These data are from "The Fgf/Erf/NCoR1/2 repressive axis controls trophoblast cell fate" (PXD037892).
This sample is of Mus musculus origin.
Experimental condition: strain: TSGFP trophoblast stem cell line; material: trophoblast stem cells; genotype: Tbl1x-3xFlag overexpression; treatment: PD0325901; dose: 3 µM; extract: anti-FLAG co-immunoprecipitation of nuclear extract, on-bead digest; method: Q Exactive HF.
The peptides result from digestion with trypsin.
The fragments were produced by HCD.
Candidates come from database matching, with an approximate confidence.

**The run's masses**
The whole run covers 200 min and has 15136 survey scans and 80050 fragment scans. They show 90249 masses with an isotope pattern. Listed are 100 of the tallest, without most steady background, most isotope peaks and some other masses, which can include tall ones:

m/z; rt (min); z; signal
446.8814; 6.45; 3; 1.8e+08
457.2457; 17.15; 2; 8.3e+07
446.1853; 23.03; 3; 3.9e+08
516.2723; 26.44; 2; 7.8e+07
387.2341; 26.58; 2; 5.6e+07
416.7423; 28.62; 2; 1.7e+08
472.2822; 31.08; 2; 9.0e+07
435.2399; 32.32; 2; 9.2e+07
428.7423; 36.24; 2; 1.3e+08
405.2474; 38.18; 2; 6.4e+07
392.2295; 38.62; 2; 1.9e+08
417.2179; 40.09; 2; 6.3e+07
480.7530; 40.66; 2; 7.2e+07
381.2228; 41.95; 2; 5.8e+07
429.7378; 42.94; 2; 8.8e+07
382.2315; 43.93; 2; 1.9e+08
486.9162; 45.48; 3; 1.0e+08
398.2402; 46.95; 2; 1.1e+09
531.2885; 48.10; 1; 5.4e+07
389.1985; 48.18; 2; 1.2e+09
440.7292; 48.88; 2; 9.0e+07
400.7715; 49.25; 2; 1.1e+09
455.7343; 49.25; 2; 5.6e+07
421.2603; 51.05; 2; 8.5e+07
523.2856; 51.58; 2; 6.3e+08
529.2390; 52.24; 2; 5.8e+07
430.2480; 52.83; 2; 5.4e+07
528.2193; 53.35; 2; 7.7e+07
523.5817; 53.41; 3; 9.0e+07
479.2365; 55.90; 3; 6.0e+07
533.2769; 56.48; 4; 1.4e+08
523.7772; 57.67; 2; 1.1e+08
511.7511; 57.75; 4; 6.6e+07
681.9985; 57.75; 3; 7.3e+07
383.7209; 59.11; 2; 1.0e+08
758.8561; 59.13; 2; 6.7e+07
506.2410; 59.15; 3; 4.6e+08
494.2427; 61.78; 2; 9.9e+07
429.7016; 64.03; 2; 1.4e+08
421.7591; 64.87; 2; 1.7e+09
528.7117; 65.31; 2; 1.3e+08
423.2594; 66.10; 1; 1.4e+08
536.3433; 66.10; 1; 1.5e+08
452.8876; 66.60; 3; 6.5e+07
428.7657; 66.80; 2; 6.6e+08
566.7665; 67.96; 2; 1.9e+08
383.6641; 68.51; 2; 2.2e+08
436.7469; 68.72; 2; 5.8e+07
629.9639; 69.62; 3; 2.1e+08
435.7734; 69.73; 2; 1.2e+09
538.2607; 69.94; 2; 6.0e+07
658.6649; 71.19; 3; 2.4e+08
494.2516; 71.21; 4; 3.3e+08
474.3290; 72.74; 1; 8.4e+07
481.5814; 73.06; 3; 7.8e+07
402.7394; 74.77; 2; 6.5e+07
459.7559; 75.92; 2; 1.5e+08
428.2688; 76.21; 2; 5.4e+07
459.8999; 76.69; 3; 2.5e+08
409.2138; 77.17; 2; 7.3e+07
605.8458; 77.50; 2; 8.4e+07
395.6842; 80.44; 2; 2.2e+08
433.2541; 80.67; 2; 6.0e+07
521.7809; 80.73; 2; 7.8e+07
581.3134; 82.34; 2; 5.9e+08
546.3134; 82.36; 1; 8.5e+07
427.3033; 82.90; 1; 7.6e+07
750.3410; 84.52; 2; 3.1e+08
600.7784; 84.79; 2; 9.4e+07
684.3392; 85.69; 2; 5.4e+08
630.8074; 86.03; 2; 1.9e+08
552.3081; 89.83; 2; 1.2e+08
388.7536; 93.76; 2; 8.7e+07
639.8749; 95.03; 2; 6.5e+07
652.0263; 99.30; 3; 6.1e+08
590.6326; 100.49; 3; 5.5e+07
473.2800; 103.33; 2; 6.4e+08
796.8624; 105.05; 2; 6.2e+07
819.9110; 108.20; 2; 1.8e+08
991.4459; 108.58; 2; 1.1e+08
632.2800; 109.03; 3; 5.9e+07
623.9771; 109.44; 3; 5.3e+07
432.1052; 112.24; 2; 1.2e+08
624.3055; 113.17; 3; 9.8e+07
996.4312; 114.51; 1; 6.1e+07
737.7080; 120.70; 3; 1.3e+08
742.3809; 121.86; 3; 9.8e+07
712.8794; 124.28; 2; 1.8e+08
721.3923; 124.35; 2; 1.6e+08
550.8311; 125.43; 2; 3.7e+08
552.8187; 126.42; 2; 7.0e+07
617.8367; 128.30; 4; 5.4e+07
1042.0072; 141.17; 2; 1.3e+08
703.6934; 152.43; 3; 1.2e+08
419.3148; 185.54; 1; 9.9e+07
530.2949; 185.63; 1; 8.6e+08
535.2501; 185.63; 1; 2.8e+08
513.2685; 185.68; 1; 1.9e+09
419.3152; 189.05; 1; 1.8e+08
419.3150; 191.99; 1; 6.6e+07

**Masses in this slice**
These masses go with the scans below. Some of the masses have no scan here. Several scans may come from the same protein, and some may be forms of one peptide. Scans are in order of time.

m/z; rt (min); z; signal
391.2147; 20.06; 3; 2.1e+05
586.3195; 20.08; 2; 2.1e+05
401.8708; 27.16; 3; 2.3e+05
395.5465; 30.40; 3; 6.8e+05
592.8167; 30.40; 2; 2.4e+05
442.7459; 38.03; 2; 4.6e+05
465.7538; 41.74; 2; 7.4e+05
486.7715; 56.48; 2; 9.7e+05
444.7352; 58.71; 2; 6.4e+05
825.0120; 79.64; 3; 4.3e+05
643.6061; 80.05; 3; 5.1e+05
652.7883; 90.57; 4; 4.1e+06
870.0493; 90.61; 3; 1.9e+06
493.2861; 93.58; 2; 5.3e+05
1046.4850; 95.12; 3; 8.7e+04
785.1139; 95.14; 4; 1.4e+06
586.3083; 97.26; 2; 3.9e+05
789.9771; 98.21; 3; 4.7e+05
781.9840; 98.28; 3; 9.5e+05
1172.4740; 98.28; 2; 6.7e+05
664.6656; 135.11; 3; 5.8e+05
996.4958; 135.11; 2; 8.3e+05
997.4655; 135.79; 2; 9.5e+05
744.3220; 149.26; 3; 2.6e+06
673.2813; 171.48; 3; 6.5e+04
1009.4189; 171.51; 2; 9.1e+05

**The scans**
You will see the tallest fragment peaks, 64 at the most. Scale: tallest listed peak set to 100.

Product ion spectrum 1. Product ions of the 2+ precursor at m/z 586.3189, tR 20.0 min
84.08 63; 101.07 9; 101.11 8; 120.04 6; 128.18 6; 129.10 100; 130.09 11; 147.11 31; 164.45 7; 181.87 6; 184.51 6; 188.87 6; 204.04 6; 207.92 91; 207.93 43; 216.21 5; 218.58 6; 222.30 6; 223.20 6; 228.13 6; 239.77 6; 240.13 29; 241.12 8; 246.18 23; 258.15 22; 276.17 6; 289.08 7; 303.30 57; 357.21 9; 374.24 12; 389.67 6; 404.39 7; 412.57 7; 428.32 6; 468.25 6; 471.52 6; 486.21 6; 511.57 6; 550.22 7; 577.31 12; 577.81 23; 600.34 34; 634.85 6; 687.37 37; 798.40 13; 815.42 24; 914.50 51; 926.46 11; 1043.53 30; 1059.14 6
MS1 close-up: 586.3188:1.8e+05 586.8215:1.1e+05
Suggested sequence: KEVQSPEQVK
Assignment confidence: very strong
Fragment annotation: 129.10 y1-H2O; 84.08 imm. K-NH3; 914.50 y8; 687.37 y6; 600.34 y5; 147.11 y1; 1043.53 y9; 240.13 b2-H2O; 815.42 y7; 577.81 parent-NH3++; 246.18 y2; 258.15 b2; 798.40 b7; 577.31 parent-H2O++; 374.24 y3; 130.09 y1-NH3; 926.46 b8; 357.21 b3; 101.07 imm. Q; 241.12 b2-NH3; 101.11 a1; 468.25 b4-NH3; 228.13 internal-VQ

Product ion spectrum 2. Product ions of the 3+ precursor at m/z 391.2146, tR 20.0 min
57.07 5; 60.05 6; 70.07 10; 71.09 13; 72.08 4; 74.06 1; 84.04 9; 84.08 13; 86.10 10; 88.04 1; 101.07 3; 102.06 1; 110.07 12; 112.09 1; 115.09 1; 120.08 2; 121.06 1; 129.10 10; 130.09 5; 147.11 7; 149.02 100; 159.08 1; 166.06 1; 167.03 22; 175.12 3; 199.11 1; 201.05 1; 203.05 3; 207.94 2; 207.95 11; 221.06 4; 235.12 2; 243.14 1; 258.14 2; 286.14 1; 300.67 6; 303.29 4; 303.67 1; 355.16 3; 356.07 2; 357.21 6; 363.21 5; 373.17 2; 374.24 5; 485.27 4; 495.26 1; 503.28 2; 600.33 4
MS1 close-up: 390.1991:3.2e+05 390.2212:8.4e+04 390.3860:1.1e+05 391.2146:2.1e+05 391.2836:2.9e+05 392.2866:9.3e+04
The same neutral mass as scan 1, at another charge and at about the same time. Shared peaks include scan 1's b2, b3, y1, y3 and y5.
Suggested sequence: KEVQSPEQVK
Assignment confidence: very strong
Fragment annotation: 84.08 imm. K-NH3; 70.07 imm. P; 129.10 y1-H2O; 84.04 imm. E-H2O; 147.11 y1; 357.21 b3; 60.05 imm. S; 300.67 y5++; 374.24 y3; 130.09 y1-NH3; 72.08 imm. V; 485.27 b4; 600.33 y5; 101.07 imm. Q; 258.14 b2; 503.28 y4; 102.06 imm. E; 243.14 b4++; 74.06 y1++; 121.06 b2-NH3++

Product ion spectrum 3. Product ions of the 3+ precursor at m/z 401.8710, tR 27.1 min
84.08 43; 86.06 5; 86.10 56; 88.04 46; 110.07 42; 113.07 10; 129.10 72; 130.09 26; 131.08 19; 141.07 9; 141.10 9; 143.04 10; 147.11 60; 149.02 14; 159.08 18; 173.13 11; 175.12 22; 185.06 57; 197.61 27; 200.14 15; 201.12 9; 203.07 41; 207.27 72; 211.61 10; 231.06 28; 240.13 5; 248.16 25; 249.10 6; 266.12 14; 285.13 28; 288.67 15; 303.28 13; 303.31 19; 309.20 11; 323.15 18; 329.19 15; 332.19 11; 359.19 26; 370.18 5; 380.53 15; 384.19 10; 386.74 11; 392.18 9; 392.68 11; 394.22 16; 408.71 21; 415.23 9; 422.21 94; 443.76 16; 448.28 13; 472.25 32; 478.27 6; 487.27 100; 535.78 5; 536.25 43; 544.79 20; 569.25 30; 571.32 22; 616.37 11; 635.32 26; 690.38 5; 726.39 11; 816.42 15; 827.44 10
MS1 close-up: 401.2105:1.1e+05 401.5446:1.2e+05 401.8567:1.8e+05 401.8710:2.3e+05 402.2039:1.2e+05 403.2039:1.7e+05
Suggested sequence: DDSNRPASLTK
Assignment confidence: very strong
Fragment annotation: 487.27 y9++; 129.10 y1-H2O; 147.11 y1; 86.10 imm. L/I; 88.04 a1; 84.08 imm. K-NH3; 203.07 a2; 231.06 b2; 130.09 y1-NH3; 248.16 y2; 544.79 y10++; 443.76 y8++; 448.28 y4; 616.37 y6; 386.74 y7++; 478.27 y9-H2O++; 535.78 y10-H2O++

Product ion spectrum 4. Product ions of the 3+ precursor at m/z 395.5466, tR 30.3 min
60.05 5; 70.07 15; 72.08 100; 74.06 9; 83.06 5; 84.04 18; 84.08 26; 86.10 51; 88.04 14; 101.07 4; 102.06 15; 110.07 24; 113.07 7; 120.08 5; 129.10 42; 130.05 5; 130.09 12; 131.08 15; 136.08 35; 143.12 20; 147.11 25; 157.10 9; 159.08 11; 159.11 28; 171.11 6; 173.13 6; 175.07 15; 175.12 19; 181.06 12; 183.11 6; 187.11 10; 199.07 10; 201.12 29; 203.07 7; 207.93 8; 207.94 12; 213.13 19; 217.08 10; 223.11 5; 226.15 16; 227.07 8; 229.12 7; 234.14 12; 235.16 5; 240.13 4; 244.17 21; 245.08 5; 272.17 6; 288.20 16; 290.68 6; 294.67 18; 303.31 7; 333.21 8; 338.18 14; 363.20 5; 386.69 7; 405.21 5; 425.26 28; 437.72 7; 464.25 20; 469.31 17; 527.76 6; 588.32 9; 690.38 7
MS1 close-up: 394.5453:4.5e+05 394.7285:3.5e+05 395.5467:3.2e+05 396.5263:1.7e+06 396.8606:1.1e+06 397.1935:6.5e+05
Suggested sequence: ASVTQDHIVSK
Assignment confidence: very strong
Fragment annotation: 72.08 imm. V; 86.10 imm. L/I; 129.10 y1-H2O; 84.08 imm. K-NH3; 147.11 y1; 110.07 imm. H; 464.25 y8++; 84.04 imm. Q-NH3; 131.08 a2; 88.04 imm. D; 130.09 y1-NH3; 234.14 y2; 159.08 b2; 74.06 y1++; 333.21 y3; 60.05 imm. S; 405.21 y7-NH3++; 101.07 imm. Q; 240.13 b3-H2O

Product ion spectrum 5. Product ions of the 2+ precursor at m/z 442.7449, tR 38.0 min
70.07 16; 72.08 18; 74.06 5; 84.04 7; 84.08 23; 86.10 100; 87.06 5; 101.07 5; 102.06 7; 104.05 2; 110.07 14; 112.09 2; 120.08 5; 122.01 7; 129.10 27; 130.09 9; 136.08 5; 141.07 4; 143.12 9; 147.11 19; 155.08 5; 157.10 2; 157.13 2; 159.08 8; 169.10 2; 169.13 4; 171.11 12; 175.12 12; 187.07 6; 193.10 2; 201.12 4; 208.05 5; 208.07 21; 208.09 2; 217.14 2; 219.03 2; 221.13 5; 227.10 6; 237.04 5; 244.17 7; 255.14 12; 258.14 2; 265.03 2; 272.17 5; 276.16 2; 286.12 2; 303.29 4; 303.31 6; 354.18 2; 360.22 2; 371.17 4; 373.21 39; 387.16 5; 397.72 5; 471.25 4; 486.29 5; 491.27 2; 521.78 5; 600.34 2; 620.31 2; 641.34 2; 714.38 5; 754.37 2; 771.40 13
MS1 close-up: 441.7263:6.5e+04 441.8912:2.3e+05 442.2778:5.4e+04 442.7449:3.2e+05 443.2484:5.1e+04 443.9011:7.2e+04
Suggested sequence: LGNNLPEK
Assignment confidence: very strong
Fragment annotation: 86.10 imm. L/I; 373.21 y3; 129.10 y1-H2O; 84.08 imm. K-NH3; 147.11 y1; 70.07 imm. P; 771.40 y7; 171.11 b2; 130.09 y1-NH3; 143.12 a2; 102.06 imm. E; 84.04 imm. E-H2O; 227.10 internal-PE; 87.06 imm. N; 486.29 y4; 714.38 y6; 276.16 y2; 286.12 internal-GNN; 258.14 y2-H2O; 600.34 y5; 754.37 y7-NH3

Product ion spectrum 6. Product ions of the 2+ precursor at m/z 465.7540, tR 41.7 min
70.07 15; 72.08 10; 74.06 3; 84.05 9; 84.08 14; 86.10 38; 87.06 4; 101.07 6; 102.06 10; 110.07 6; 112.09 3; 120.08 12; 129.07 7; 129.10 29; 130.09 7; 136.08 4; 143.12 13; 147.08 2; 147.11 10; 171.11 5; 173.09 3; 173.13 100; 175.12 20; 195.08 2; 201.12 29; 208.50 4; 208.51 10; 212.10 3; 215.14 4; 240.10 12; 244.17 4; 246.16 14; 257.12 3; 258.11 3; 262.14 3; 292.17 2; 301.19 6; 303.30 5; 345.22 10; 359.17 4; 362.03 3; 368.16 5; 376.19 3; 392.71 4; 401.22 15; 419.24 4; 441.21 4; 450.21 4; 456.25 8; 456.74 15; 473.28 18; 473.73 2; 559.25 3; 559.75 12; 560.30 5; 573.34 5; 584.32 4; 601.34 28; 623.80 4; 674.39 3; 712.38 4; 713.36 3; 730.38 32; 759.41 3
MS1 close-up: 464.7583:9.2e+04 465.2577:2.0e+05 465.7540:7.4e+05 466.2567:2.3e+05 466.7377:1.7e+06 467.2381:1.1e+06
Suggested sequence: SLEQQVAR
Assignment confidence: very strong
Fragment annotation: 173.13 a2; 86.10 imm. L/I; 730.38 y6; 201.12 b2; 601.34 y5; 175.12 y1; 473.28 y4; 246.16 y2; 143.12 internal-VA-CO; 240.10 internal-EQ-H2O; 72.08 imm. V; 345.22 y3; 102.06 imm. E; 84.05 imm. E-H2O; 456.25 y4-NH3; 101.07 imm. Q; 171.11 internal-VA; 584.32 y5-NH3; 712.38 y6-H2O; 258.11 internal-EQ; 713.36 y6-NH3; 112.09 imm. R-NH3; 257.12 internal-QQ

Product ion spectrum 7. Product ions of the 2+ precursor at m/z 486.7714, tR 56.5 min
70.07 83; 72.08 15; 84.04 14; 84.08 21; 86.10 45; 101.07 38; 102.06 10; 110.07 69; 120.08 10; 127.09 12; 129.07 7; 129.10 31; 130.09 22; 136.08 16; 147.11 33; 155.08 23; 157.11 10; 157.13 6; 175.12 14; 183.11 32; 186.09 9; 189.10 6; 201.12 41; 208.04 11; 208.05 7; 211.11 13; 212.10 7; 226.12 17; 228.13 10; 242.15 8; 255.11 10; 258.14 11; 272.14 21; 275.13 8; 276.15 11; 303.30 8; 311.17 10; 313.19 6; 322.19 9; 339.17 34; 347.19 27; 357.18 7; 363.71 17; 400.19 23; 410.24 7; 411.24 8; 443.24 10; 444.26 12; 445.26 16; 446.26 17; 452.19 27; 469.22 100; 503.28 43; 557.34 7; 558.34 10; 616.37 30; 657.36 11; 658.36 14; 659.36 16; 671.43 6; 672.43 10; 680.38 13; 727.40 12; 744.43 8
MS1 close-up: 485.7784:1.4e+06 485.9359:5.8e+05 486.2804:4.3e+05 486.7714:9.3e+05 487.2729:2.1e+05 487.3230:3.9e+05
Suggested sequence: EVQLGVAEK
Assignment confidence: very strong
Fragment annotation: 86.10 imm. L/I; 503.28 y5; 201.12 a2; 101.07 imm. Q; 339.17 b3-H2O; 147.11 y1; 129.10 y1-H2O; 616.37 y6; 347.19 y3; 130.09 y1-NH3; 84.08 imm. K-NH3; 446.26 y4; 363.71 y7-H2O++; 72.08 imm. V; 84.04 imm. E-H2O; 211.11 b2-H2O; 727.40 y7-NH3; 276.15 y2; 258.14 y2-H2O; 102.06 a1; 228.13 internal-GVA; 744.43 y7; 357.18 b3

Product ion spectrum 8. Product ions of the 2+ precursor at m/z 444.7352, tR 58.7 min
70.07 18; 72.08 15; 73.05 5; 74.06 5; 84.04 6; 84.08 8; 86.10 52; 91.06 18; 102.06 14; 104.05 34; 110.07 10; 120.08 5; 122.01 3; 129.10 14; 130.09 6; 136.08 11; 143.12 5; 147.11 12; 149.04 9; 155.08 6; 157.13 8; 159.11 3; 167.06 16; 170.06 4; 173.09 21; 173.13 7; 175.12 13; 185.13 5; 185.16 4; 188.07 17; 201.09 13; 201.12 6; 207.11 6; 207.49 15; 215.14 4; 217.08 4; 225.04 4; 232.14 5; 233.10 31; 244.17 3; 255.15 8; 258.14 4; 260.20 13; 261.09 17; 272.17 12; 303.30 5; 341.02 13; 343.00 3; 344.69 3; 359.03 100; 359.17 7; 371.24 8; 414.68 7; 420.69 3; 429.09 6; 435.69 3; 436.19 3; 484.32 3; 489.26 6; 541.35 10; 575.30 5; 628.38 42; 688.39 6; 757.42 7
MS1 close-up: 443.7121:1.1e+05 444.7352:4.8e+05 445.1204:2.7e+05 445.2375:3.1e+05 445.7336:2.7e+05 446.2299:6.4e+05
Suggested sequence: MESGLVPR
Assignment confidence: very strong
Fragment annotation: 86.10 imm. L/I; 628.38 y6; 104.05 imm. M; 233.10 a2; 70.07 imm. P; 261.09 b2; 72.08 imm. V; 102.06 imm. E; 175.12 y1; 272.17 y2; 541.35 y5; 255.15 y2-NH3; 371.24 y3; 757.42 y7; 84.04 imm. E-H2O; 258.14 internal-SGL; 484.32 y4

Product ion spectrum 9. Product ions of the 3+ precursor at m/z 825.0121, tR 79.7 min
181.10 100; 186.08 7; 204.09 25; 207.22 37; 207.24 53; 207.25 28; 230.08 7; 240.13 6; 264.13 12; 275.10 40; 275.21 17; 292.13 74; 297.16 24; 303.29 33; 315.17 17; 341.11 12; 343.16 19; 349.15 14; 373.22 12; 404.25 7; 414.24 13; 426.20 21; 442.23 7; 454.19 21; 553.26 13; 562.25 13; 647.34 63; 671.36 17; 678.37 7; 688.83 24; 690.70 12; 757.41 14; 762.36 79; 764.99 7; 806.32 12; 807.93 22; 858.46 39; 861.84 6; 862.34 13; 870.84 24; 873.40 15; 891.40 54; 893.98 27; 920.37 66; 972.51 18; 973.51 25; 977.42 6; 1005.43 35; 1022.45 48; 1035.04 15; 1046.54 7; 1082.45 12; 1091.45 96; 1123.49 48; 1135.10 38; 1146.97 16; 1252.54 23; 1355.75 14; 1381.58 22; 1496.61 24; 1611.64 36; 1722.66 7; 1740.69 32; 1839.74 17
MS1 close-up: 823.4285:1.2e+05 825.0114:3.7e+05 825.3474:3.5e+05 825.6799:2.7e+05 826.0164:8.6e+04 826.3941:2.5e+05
Suggested sequence: YQGDGIVEDDEETMEN[Deamidated]NEEKK
Assignment confidence: strong
Fragment annotation: 1091.45 y19++; 762.36 y6; 292.13 b2; 920.37 y15++; 647.34 y5; 891.40 y7; 1123.49 y9; 1022.45 y8; 275.10 b2-NH3; 1611.64 y13; 1005.43 y17++; 1740.69 y14; 870.84 y14++; 1496.61 y12; 1252.54 y10; 1381.58 y11; 343.16 internal-GDGI; 275.21 y2; 315.17 y5-H2O++; 1839.74 y15; 1146.97 y20-NH3++; 873.40 y7-H2O; 349.15 b3; 862.34 y14-NH3++; 562.25 y9++; 1082.45 y19-H2O++; 806.32 y13++; 264.13 a2; 404.25 y3; 1722.66 y14-H2O; 230.08 internal-N[Deamidated]N; 977.42 b9; 861.84 y14-H2O++

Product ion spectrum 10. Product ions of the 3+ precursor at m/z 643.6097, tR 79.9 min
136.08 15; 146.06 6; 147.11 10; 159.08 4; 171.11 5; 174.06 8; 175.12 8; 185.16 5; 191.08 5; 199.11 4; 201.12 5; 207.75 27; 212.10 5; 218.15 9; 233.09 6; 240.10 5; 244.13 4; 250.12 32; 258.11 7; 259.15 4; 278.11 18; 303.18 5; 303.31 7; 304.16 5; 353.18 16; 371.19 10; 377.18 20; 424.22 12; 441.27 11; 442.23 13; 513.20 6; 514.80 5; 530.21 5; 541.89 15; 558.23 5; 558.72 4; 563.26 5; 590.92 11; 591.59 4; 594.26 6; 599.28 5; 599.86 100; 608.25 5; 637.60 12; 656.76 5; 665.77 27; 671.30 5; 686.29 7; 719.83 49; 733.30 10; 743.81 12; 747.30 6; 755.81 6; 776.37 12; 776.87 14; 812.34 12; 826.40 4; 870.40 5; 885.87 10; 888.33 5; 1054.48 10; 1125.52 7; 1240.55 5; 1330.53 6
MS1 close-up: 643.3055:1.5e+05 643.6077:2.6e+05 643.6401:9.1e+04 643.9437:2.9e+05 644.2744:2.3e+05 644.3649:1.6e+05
Suggested sequence: GTFHDDRDDGVDYW[Dioxidation]AK
Assignment confidence: strong
Fragment annotation: 665.77 b12++; 136.08 imm. Y; 541.89 y13+++; 743.81 y12++; 812.34 y13++; 637.60 parent-H2O+++; 590.92 y14+++; 885.87 y14++; 147.11 y1; 218.15 y2; 686.29 y11++; 747.30 b13++; 1330.53 b12; 599.28 y4; 870.40 y7; 530.21 b9++; 656.76 b12-H2O++; 608.25 b11++; 201.12 y2-NH3; 558.23 b5; 159.08 b2; 558.72 b10++

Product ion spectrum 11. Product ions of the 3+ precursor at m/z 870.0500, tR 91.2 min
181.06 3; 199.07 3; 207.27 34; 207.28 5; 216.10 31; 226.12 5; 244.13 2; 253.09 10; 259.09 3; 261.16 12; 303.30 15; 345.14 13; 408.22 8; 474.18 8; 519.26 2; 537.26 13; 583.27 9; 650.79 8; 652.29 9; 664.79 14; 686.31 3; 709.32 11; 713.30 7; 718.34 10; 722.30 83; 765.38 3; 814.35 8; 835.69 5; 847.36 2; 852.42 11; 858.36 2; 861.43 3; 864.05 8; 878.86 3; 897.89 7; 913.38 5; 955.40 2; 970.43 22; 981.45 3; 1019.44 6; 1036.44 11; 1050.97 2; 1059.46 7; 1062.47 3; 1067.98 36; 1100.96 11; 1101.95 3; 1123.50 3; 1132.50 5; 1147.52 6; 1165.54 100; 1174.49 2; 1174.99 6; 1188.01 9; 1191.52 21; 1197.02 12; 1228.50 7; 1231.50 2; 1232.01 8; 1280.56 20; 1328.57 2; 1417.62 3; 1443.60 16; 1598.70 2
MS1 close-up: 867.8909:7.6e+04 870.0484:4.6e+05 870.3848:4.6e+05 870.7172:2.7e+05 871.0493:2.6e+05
Suggested sequence: SQEEPKDTFEHDPSESIDEFNK
Assignment confidence: very strong
Fragment annotation: 1165.54 y10; 722.30 b12++; 1067.98 y18++; 216.10 b2; 970.43 b17-NH3++; 1191.52 b10; 1280.56 y11; 1443.60 b12; 664.79 b11++; 345.14 b3; 537.26 y4; 261.16 y2; 1197.02 y20++; 1100.96 b19++; 1036.44 b18++; 852.42 y7; 709.32 y12++; 718.34 internal-PKDTFE; 253.09 internal-HD; 652.29 y5; 583.27 y10++; 1188.01 y20-H2O++; 814.35 b7; 474.18 b4; 864.05 parent-H2O+++; 408.22 y3; 713.30 b12-H2O++; 1059.46 y18-NH3++; 897.89 y15++; 1147.52 y10-H2O; 1174.99 b20++ isotope; 1019.44 y17++; 913.38 b16-H2O++; 1132.50 y19++; 259.09 internal-EE; 878.86 b15++; 765.38 y6; 1417.62 y12; 199.07 b2-NH3; 1123.50 y19-H2O++; 1062.47 b9; 981.45 y8; 519.26 y4-H2O; 244.13 y2-NH3; 955.40 y16++; 1328.57 b11; 1231.50 b21++; 847.36 y14++; 1174.49 b20++

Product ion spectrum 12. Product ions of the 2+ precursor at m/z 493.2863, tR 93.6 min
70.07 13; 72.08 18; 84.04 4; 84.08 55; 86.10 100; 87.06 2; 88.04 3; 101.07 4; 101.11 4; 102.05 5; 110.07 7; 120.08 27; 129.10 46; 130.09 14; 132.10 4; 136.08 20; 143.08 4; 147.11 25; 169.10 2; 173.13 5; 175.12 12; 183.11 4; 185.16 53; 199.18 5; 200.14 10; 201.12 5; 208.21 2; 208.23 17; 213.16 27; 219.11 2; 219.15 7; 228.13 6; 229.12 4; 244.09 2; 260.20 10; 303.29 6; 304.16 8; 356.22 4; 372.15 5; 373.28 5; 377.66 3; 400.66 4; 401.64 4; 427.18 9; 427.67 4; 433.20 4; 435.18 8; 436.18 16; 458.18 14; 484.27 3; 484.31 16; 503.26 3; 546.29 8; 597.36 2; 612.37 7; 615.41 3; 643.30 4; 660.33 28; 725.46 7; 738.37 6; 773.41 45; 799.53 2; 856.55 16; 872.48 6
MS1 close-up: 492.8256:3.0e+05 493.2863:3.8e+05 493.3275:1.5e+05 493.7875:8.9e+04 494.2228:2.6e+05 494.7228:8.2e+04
Suggested sequence: LVINLEER
Assignment confidence: very strong
Fragment annotation: 86.10 imm. L/I; 185.16 a2; 773.41 y6; 660.33 y5; 213.16 b2; 72.08 imm. V; 175.12 y1; 200.14 internal-IN-CO; 546.29 y4; 304.16 y2; 228.13 internal-IN; 872.48 y7; 102.05 imm. E; 433.20 y3; 84.04 imm. E-H2O; 643.30 y5-NH3; 87.06 imm. N
Another precursor seems to contribute: KGALLELLK, 2+, precursor 492.83. Ions: 147.11 y1; 260.20 y2; 373.28 y3; 612.37 b6; 615.41 y5; 725.46 b7; 799.53 y7; 856.55 y8

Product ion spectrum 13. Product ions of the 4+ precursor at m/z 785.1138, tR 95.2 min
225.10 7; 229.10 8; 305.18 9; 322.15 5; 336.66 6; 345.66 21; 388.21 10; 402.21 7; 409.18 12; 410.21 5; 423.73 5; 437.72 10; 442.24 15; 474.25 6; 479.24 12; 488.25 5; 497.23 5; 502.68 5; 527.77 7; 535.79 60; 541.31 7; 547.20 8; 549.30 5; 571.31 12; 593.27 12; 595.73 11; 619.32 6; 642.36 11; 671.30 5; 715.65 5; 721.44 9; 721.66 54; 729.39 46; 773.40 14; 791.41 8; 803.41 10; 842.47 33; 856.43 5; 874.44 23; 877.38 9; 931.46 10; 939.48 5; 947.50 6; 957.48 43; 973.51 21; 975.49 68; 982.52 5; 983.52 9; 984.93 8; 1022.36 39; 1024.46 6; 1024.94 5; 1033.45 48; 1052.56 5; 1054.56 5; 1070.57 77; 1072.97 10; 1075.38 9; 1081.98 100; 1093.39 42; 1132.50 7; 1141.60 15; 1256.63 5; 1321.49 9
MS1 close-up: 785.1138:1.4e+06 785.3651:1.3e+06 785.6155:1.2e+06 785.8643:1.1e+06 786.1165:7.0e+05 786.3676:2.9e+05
Suggested sequence: SPHSPSPIATPPSQSSSC[Methylthio]SDAPMLSTVHSAK
Assignment confidence: very strong
Fragment annotation: 1081.98 y21++; 1070.57 y10; 975.49 b10; 535.79 y10++; 721.66 y21+++; 1033.45 y20++; 729.39 y7; 957.48 b10-H2O; 842.47 y8; 874.44 b9; 345.66 b7++; 973.51 y9; 442.24 y4; 1141.60 y11; 409.18 b4; 479.24 b10-H2O++; 593.27 b6; 571.31 y11++; 642.36 y6; 1072.97 y21-H2O++; 803.41 b8; 437.72 b9++; 877.38 y17++; 305.18 y3; 229.10 internal-PM; 984.93 y19++; 527.77 b11-H2O++; 541.31 y5; 225.10 internal-HS; 1132.50 y22++; 402.21 b8++; 1024.46 y20-H2O++; 336.66 b7-H2O++; 947.50 a10; 488.25 b10++; 1256.63 b13; 1052.56 y10-H2O; 1024.94 y20-NH3++; 856.43 b9-H2O; 322.15 b3; 497.23 internal-PPSQS; 410.21 internal-PPSQ

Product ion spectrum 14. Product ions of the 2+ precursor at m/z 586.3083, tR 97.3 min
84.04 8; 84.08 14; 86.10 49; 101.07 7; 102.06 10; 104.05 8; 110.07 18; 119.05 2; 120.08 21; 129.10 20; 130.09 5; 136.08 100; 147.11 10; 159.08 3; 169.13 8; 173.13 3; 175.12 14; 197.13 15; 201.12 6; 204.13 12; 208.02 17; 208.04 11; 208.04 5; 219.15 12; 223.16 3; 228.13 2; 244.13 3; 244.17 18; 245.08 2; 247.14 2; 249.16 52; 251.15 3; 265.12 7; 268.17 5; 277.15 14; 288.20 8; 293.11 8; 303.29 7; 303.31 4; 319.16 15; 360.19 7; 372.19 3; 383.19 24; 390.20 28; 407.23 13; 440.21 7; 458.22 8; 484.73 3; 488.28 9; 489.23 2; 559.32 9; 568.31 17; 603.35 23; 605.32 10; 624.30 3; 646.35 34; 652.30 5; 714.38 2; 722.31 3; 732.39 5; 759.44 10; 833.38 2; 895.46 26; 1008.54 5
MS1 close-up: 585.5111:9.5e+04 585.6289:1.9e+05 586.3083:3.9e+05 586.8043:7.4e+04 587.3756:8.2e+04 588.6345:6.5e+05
Suggested sequence: YLYEPVYPK
Assignment confidence: strong
Fragment annotation: 136.08 imm. Y; 249.16 a2; 86.10 imm. L/I; 390.20 y3-NH3; 895.46 y7; 603.35 y5; 129.10 y1-H2O; 244.17 y2; 197.13 internal-PV; 84.08 imm. K-NH3; 277.15 b2; 407.23 y3; 102.06 imm. E; 147.11 y1; 169.13 internal-PV-CO; 84.04 imm. E-H2O; 293.11 internal-YE; 265.12 internal-YE-CO; 440.21 b3; 360.19 internal-PVY; 732.39 y6; 1008.54 y8; 130.09 y1-NH3; 714.38 y6-H2O; 489.23 internal-YEPV
Another precursor seems to contribute: VFDKDGNGYISAAELR, 3+, precursor 585.63. Ions: 175.12 y1; 247.14 b2; 288.20 y2; 488.28 y4; 559.32 y5; 646.35 y6; 759.44 y7; 833.38 b8

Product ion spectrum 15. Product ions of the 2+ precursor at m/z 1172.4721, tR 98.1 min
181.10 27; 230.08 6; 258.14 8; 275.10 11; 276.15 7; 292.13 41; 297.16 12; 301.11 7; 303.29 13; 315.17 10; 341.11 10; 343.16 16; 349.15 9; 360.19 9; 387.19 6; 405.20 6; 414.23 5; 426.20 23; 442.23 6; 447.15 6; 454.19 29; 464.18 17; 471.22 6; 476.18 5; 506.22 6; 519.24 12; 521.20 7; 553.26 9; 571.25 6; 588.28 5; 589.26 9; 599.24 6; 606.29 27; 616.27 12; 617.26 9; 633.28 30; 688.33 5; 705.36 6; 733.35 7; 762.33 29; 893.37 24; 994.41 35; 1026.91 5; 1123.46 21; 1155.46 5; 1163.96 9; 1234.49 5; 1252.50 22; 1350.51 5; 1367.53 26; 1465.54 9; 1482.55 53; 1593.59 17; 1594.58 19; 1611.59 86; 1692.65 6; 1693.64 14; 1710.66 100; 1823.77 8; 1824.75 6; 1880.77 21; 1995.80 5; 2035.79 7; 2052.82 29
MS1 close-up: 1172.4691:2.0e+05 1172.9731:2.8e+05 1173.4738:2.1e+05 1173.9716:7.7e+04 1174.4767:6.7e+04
Compared with scan 9, the neutral mass is about 129.08 Da lighter. Recurring here: that scan's b2 and b3. Shifted by that mass: that scan's y6 to 633.28 (y5 here), y7 to 762.33 (y6 here), y8 to 893.37 (y7 here), y9 to 994.41 (y8 here), y10 to 1123.46 (y9 here).
Suggested sequence: YQGDGIVEDDEETMENNEEK
Assignment confidence: very strong
Fragment annotation: 1710.66 y14; 1611.59 y13; 1482.55 y12; 292.13 b2; 994.41 y8; 633.28 y5; 2052.82 y18; 762.33 y6; 1367.53 y11; 893.37 y7; 1252.50 y10; 1123.46 y9; 1880.77 y16; 1594.58 y13-NH3; 464.18 b4; 1593.59 y13-H2O; 343.16 internal-GDGI; 1693.64 b15-H2O; 519.24 y4; 616.27 b6-H2O; 275.10 b2-NH3; 1163.96 parent-NH3++; 617.26 b6-NH3; 349.15 b3; 258.14 y2-H2O; 276.15 y2; 733.35 b7; 521.20 b5; 2035.79 y18-NH3; 301.11 internal-QGD; 447.15 b4-NH3; 387.19 y3-H2O; 1692.65 y14-H2O; 705.36 a7; 230.08 internal-GDG; 405.20 y3; 1995.80 y17; 476.18 internal-TMEN; 1026.91 y18++; 1234.49 y10-H2O

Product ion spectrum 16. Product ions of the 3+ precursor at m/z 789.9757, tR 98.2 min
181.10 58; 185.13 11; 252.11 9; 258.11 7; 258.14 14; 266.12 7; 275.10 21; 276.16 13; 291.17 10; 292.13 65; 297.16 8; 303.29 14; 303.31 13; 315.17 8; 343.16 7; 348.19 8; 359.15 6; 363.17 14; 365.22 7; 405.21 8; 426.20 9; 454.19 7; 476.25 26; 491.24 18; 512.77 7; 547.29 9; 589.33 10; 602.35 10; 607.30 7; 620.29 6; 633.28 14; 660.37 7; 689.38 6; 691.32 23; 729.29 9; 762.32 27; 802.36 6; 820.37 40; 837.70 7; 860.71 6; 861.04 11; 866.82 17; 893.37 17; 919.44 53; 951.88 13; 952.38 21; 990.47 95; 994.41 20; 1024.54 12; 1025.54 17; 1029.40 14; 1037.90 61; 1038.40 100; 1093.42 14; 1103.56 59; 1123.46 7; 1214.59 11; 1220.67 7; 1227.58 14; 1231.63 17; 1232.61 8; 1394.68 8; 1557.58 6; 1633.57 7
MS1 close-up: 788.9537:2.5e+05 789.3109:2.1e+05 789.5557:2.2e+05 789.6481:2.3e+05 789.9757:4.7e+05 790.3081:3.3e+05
Suggested sequence: YQGDGIVEDDEETMENNEEK plus an aluminium ion in place of three protons (+23.958 Da), site not determined
Assignment confidence: weak
Fragment annotation: 292.13 b2; 762.32 y6; 275.10 b2-NH3; 994.41 y8; 893.37 y7; 633.28 y5; 258.14 y2-H2O; 276.16 y2; 1123.46 y9

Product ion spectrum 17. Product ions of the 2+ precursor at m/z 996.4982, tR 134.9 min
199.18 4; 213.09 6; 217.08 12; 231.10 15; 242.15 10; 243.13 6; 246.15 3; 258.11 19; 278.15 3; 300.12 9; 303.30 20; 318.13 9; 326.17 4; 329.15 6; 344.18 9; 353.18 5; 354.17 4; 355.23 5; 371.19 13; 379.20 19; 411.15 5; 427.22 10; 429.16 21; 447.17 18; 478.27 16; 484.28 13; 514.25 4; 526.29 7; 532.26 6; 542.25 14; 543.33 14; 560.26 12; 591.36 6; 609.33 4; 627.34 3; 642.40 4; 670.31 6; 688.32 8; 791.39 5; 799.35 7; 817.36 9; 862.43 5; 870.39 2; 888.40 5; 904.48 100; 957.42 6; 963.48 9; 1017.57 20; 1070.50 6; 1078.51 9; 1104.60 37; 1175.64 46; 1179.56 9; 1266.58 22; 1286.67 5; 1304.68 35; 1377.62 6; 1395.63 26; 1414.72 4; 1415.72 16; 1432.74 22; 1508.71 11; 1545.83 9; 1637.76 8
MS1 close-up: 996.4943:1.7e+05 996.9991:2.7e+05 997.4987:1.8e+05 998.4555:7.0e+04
Suggested sequence: ILQEIESTDTAC[Methylthio]VGPTLR
Assignment confidence: strong
Fragment annotation: 1395.63 y13; 1266.58 y12; 543.33 y5; 484.28 b4; 371.19 internal-LQE; 1508.71 y14; 300.12 internal-EST-H2O; 963.48 y9; 318.13 internal-EST; 1078.51 y10; 1179.56 y11; 1637.76 y15; 1377.62 y13-H2O; 355.23 b3; 791.39 y7; 862.43 y8; 353.18 internal-LQE-H2O; 199.18 a2; 642.40 y6

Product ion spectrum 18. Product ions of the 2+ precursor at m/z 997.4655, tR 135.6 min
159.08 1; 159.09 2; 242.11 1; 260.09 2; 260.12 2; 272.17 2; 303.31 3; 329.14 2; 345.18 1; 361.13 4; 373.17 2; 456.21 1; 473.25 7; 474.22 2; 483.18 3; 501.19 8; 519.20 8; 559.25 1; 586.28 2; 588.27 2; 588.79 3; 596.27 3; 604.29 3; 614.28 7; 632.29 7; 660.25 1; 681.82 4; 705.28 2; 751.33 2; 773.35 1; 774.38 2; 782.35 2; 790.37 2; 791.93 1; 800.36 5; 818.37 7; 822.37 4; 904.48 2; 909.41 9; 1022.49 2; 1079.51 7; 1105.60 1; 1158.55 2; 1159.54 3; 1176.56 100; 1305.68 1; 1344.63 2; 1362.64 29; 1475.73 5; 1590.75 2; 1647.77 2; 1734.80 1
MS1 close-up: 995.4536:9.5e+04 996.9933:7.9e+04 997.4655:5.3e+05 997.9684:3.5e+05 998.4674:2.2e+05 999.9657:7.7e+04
Suggested sequence: SATSGDIWPGLSAYDNSPR
Assignment confidence: very strong
Fragment annotation: 1176.56 y11; 1362.64 y12; 909.41 y8; 519.20 b6; 501.19 b6-H2O; 1079.51 y10; 614.28 b7-H2O; 632.29 b7; 473.25 y4; 818.37 b8; 800.36 b8-H2O; 1475.73 y13; 361.13 internal-TSGD; 681.82 y12++; 822.37 y7; 604.29 a7; 1159.54 y11-NH3; 588.79 y11++; 1647.77 y15; 1590.75 y14; 751.33 y6; 588.27 y5; 260.12 b3; 1158.55 y11-H2O; 159.09 imm. W; 1022.49 y9; 272.17 y2; 1344.63 y12-H2O; 329.14 b4-H2O; 260.09 internal-SGD; 373.17 internal-SGDI; 790.37 a8; 1734.80 y16; 242.11 b3-H2O; 159.08 b2

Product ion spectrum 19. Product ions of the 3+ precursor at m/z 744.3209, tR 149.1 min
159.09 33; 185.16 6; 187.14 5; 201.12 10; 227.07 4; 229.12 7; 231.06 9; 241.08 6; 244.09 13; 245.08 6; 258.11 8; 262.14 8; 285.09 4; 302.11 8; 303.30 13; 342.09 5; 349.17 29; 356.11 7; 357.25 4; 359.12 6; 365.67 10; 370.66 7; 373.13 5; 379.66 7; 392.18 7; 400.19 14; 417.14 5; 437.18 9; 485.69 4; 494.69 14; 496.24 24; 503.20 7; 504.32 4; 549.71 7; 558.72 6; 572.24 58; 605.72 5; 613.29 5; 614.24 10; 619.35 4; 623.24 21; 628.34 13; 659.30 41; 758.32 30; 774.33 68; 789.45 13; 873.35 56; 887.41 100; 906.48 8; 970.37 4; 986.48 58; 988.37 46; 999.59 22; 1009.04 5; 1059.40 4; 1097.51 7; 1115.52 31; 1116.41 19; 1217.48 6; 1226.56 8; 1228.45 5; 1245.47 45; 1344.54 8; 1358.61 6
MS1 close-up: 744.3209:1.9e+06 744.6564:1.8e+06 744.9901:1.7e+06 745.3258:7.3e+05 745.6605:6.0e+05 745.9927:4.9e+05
Suggested sequence: GRADGDWDDQEVLDYFSDK
Assignment confidence: very strong
Fragment annotation: 887.41 y7; 774.33 y6; 572.24 b6; 986.48 y8; 873.35 b8; 988.37 b9; 1245.47 b11; 659.30 y5; 159.09 imm. W; 1115.52 y9; 758.32 b7; 349.17 y3; 496.24 y4; 623.24 b11++; 400.19 b4; 494.69 b9++; 244.09 internal-DQ; 201.12 internal-EV-CO; 614.24 b11-H2O++; 437.18 b8++; 231.06 internal-DD; 1344.54 b12; 1226.56 y10-NH3; 262.14 y2; 302.11 internal-DW; 258.11 internal-QE; 392.18 internal-LDY; 379.66 b7++; 370.66 b7-H2O++; 549.71 b10-H2O++; 1097.51 y9-H2O; 229.12 internal-EV; 558.72 b10++; 1217.48 a11; 1358.61 y11; 359.12 internal-DDQ; 373.13 internal-DQE; 1228.45 b11-NH3; 613.29 y10-H2O++; 417.14 internal-DWD; 970.37 b9-H2O; 485.69 b9-H2O++

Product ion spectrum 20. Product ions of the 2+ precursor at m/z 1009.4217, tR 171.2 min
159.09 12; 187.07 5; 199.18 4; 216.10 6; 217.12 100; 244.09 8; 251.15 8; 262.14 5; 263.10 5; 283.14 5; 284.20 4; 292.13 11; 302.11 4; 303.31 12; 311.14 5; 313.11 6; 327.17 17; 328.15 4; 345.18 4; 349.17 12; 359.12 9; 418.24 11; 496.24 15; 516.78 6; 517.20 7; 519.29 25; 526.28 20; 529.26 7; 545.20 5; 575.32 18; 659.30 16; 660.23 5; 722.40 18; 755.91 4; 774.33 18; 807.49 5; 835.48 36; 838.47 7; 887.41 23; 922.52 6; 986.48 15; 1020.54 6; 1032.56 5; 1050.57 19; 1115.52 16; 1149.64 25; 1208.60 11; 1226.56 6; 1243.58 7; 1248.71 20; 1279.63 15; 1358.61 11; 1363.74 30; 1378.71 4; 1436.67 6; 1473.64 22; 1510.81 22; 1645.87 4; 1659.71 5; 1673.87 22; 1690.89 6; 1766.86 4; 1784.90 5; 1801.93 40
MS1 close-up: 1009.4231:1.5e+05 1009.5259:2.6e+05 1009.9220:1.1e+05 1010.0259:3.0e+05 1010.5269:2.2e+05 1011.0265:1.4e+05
Against scan 19, the neutral mass is about 213.11 Da lighter. The peaks in common include scan 19's y3, y4, y5, y6, y7, y8, y9 and y11. Shifted by that mass: that scan's b7 to 545.20 (b5 here), b8 to 660.23 (b6 here).
Suggested sequence: ADGDWDDQEVLDYFSDK
Assignment confidence: very strong
Fragment annotation: 887.41 y7; 1473.64 y12; 774.33 y6; 1115.52 y9; 659.30 y5; 496.24 y4; 986.48 y8; 349.17 y3; 159.09 imm. W; 1358.61 y11; 359.12 b4; 244.09 b3; 517.20 a5; 1243.58 y10; 1226.56 y10-NH3; 216.10 a3; 1659.71 y13; 660.23 b6; 262.14 y2; 187.07 b2; 545.20 b5
Another precursor seems to contribute: IIGLDQVAGMSETALPGAFK, 2+, precursor 1009.52. Ions: 284.20 b3; 519.29 y5; 1020.54 y10; 1208.60 y12; 1279.63 y13; 1378.71 y14

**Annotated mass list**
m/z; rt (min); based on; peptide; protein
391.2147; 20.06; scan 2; KEVQSPEQVK; Bclaf1
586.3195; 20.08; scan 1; KEVQSPEQVK; Bclaf1
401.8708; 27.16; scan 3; DDSNRPASLTK; Bclaf1
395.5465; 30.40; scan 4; ASVTQDHIVSK; Cdca2
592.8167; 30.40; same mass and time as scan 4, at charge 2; ASVTQDHIVSK; Cdca2
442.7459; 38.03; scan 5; LGNNLPEK; Znf516
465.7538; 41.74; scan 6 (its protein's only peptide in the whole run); SLEQQVAR; Paxip1 (rests on one peptide)
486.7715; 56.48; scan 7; EVQLGVAEK; Rbmx2
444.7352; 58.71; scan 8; MESGLVPR; Cdca2
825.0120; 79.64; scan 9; YQGDGIVEDDEETMEN[Deamidated]NEEKK; Bclaf1
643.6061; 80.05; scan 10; GTFHDDRDDGVDYW[Dioxidation]AK; a variant or close relative of Bclaf1
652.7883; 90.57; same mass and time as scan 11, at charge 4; SQEEPKDTFEHDPSESIDEFNK; Bclaf1
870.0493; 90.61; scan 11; SQEEPKDTFEHDPSESIDEFNK; Bclaf1
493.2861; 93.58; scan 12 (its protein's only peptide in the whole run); LVINLEER; Pcgf6 (rests on one peptide)
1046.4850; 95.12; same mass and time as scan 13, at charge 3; SPHSPSPIATPPSQSSSC[Methylthio]SDAPMLSTVHSAK; Bclaf1
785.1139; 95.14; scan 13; SPHSPSPIATPPSQSSSC[Methylthio]SDAPMLSTVHSAK; Bclaf1
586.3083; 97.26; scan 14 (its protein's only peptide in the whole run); YLYEPVYPK; Ric1 (rests on one peptide)
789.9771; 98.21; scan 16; YQGDGIVEDDEETMENNEEK with an aluminium ion in place of three protons (+23.958 Da) (unlocalised) (only a guess); Bclaf1, if the peptide is right
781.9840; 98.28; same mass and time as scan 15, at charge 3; YQGDGIVEDDEETMENNEEK; Bclaf1
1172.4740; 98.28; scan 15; YQGDGIVEDDEETMENNEEK; Bclaf1
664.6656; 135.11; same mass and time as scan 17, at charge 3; ILQEIESTDTAC[Methylthio]VGPTLR; Exoc6
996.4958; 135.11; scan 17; ILQEIESTDTAC[Methylthio]VGPTLR; Exoc6
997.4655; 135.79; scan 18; SATSGDIWPGLSAYDNSPR; Bclaf1
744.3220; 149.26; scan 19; GRADGDWDDQEVLDYFSDK; Bclaf1
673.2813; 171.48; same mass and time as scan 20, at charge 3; ADGDWDDQEVLDYFSDK; Bclaf1
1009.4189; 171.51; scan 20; ADGDWDDQEVLDYFSDK; Bclaf1

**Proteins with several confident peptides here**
- Scans 1, 2, 3, 9, 10, 11, 13, 15, 18, 19 and 20: 10 peptides of Bcl-2-associated transcription factor 1 (Bclaf1, Q8K019) or of its close relatives. Scan 16 may belong here too.
- Scans 4 and 8: 2 peptides of Cell division cycle-associated protein 2 (Cdca2, Q14B71). These scans cover residues 687-705 of its 982 residues.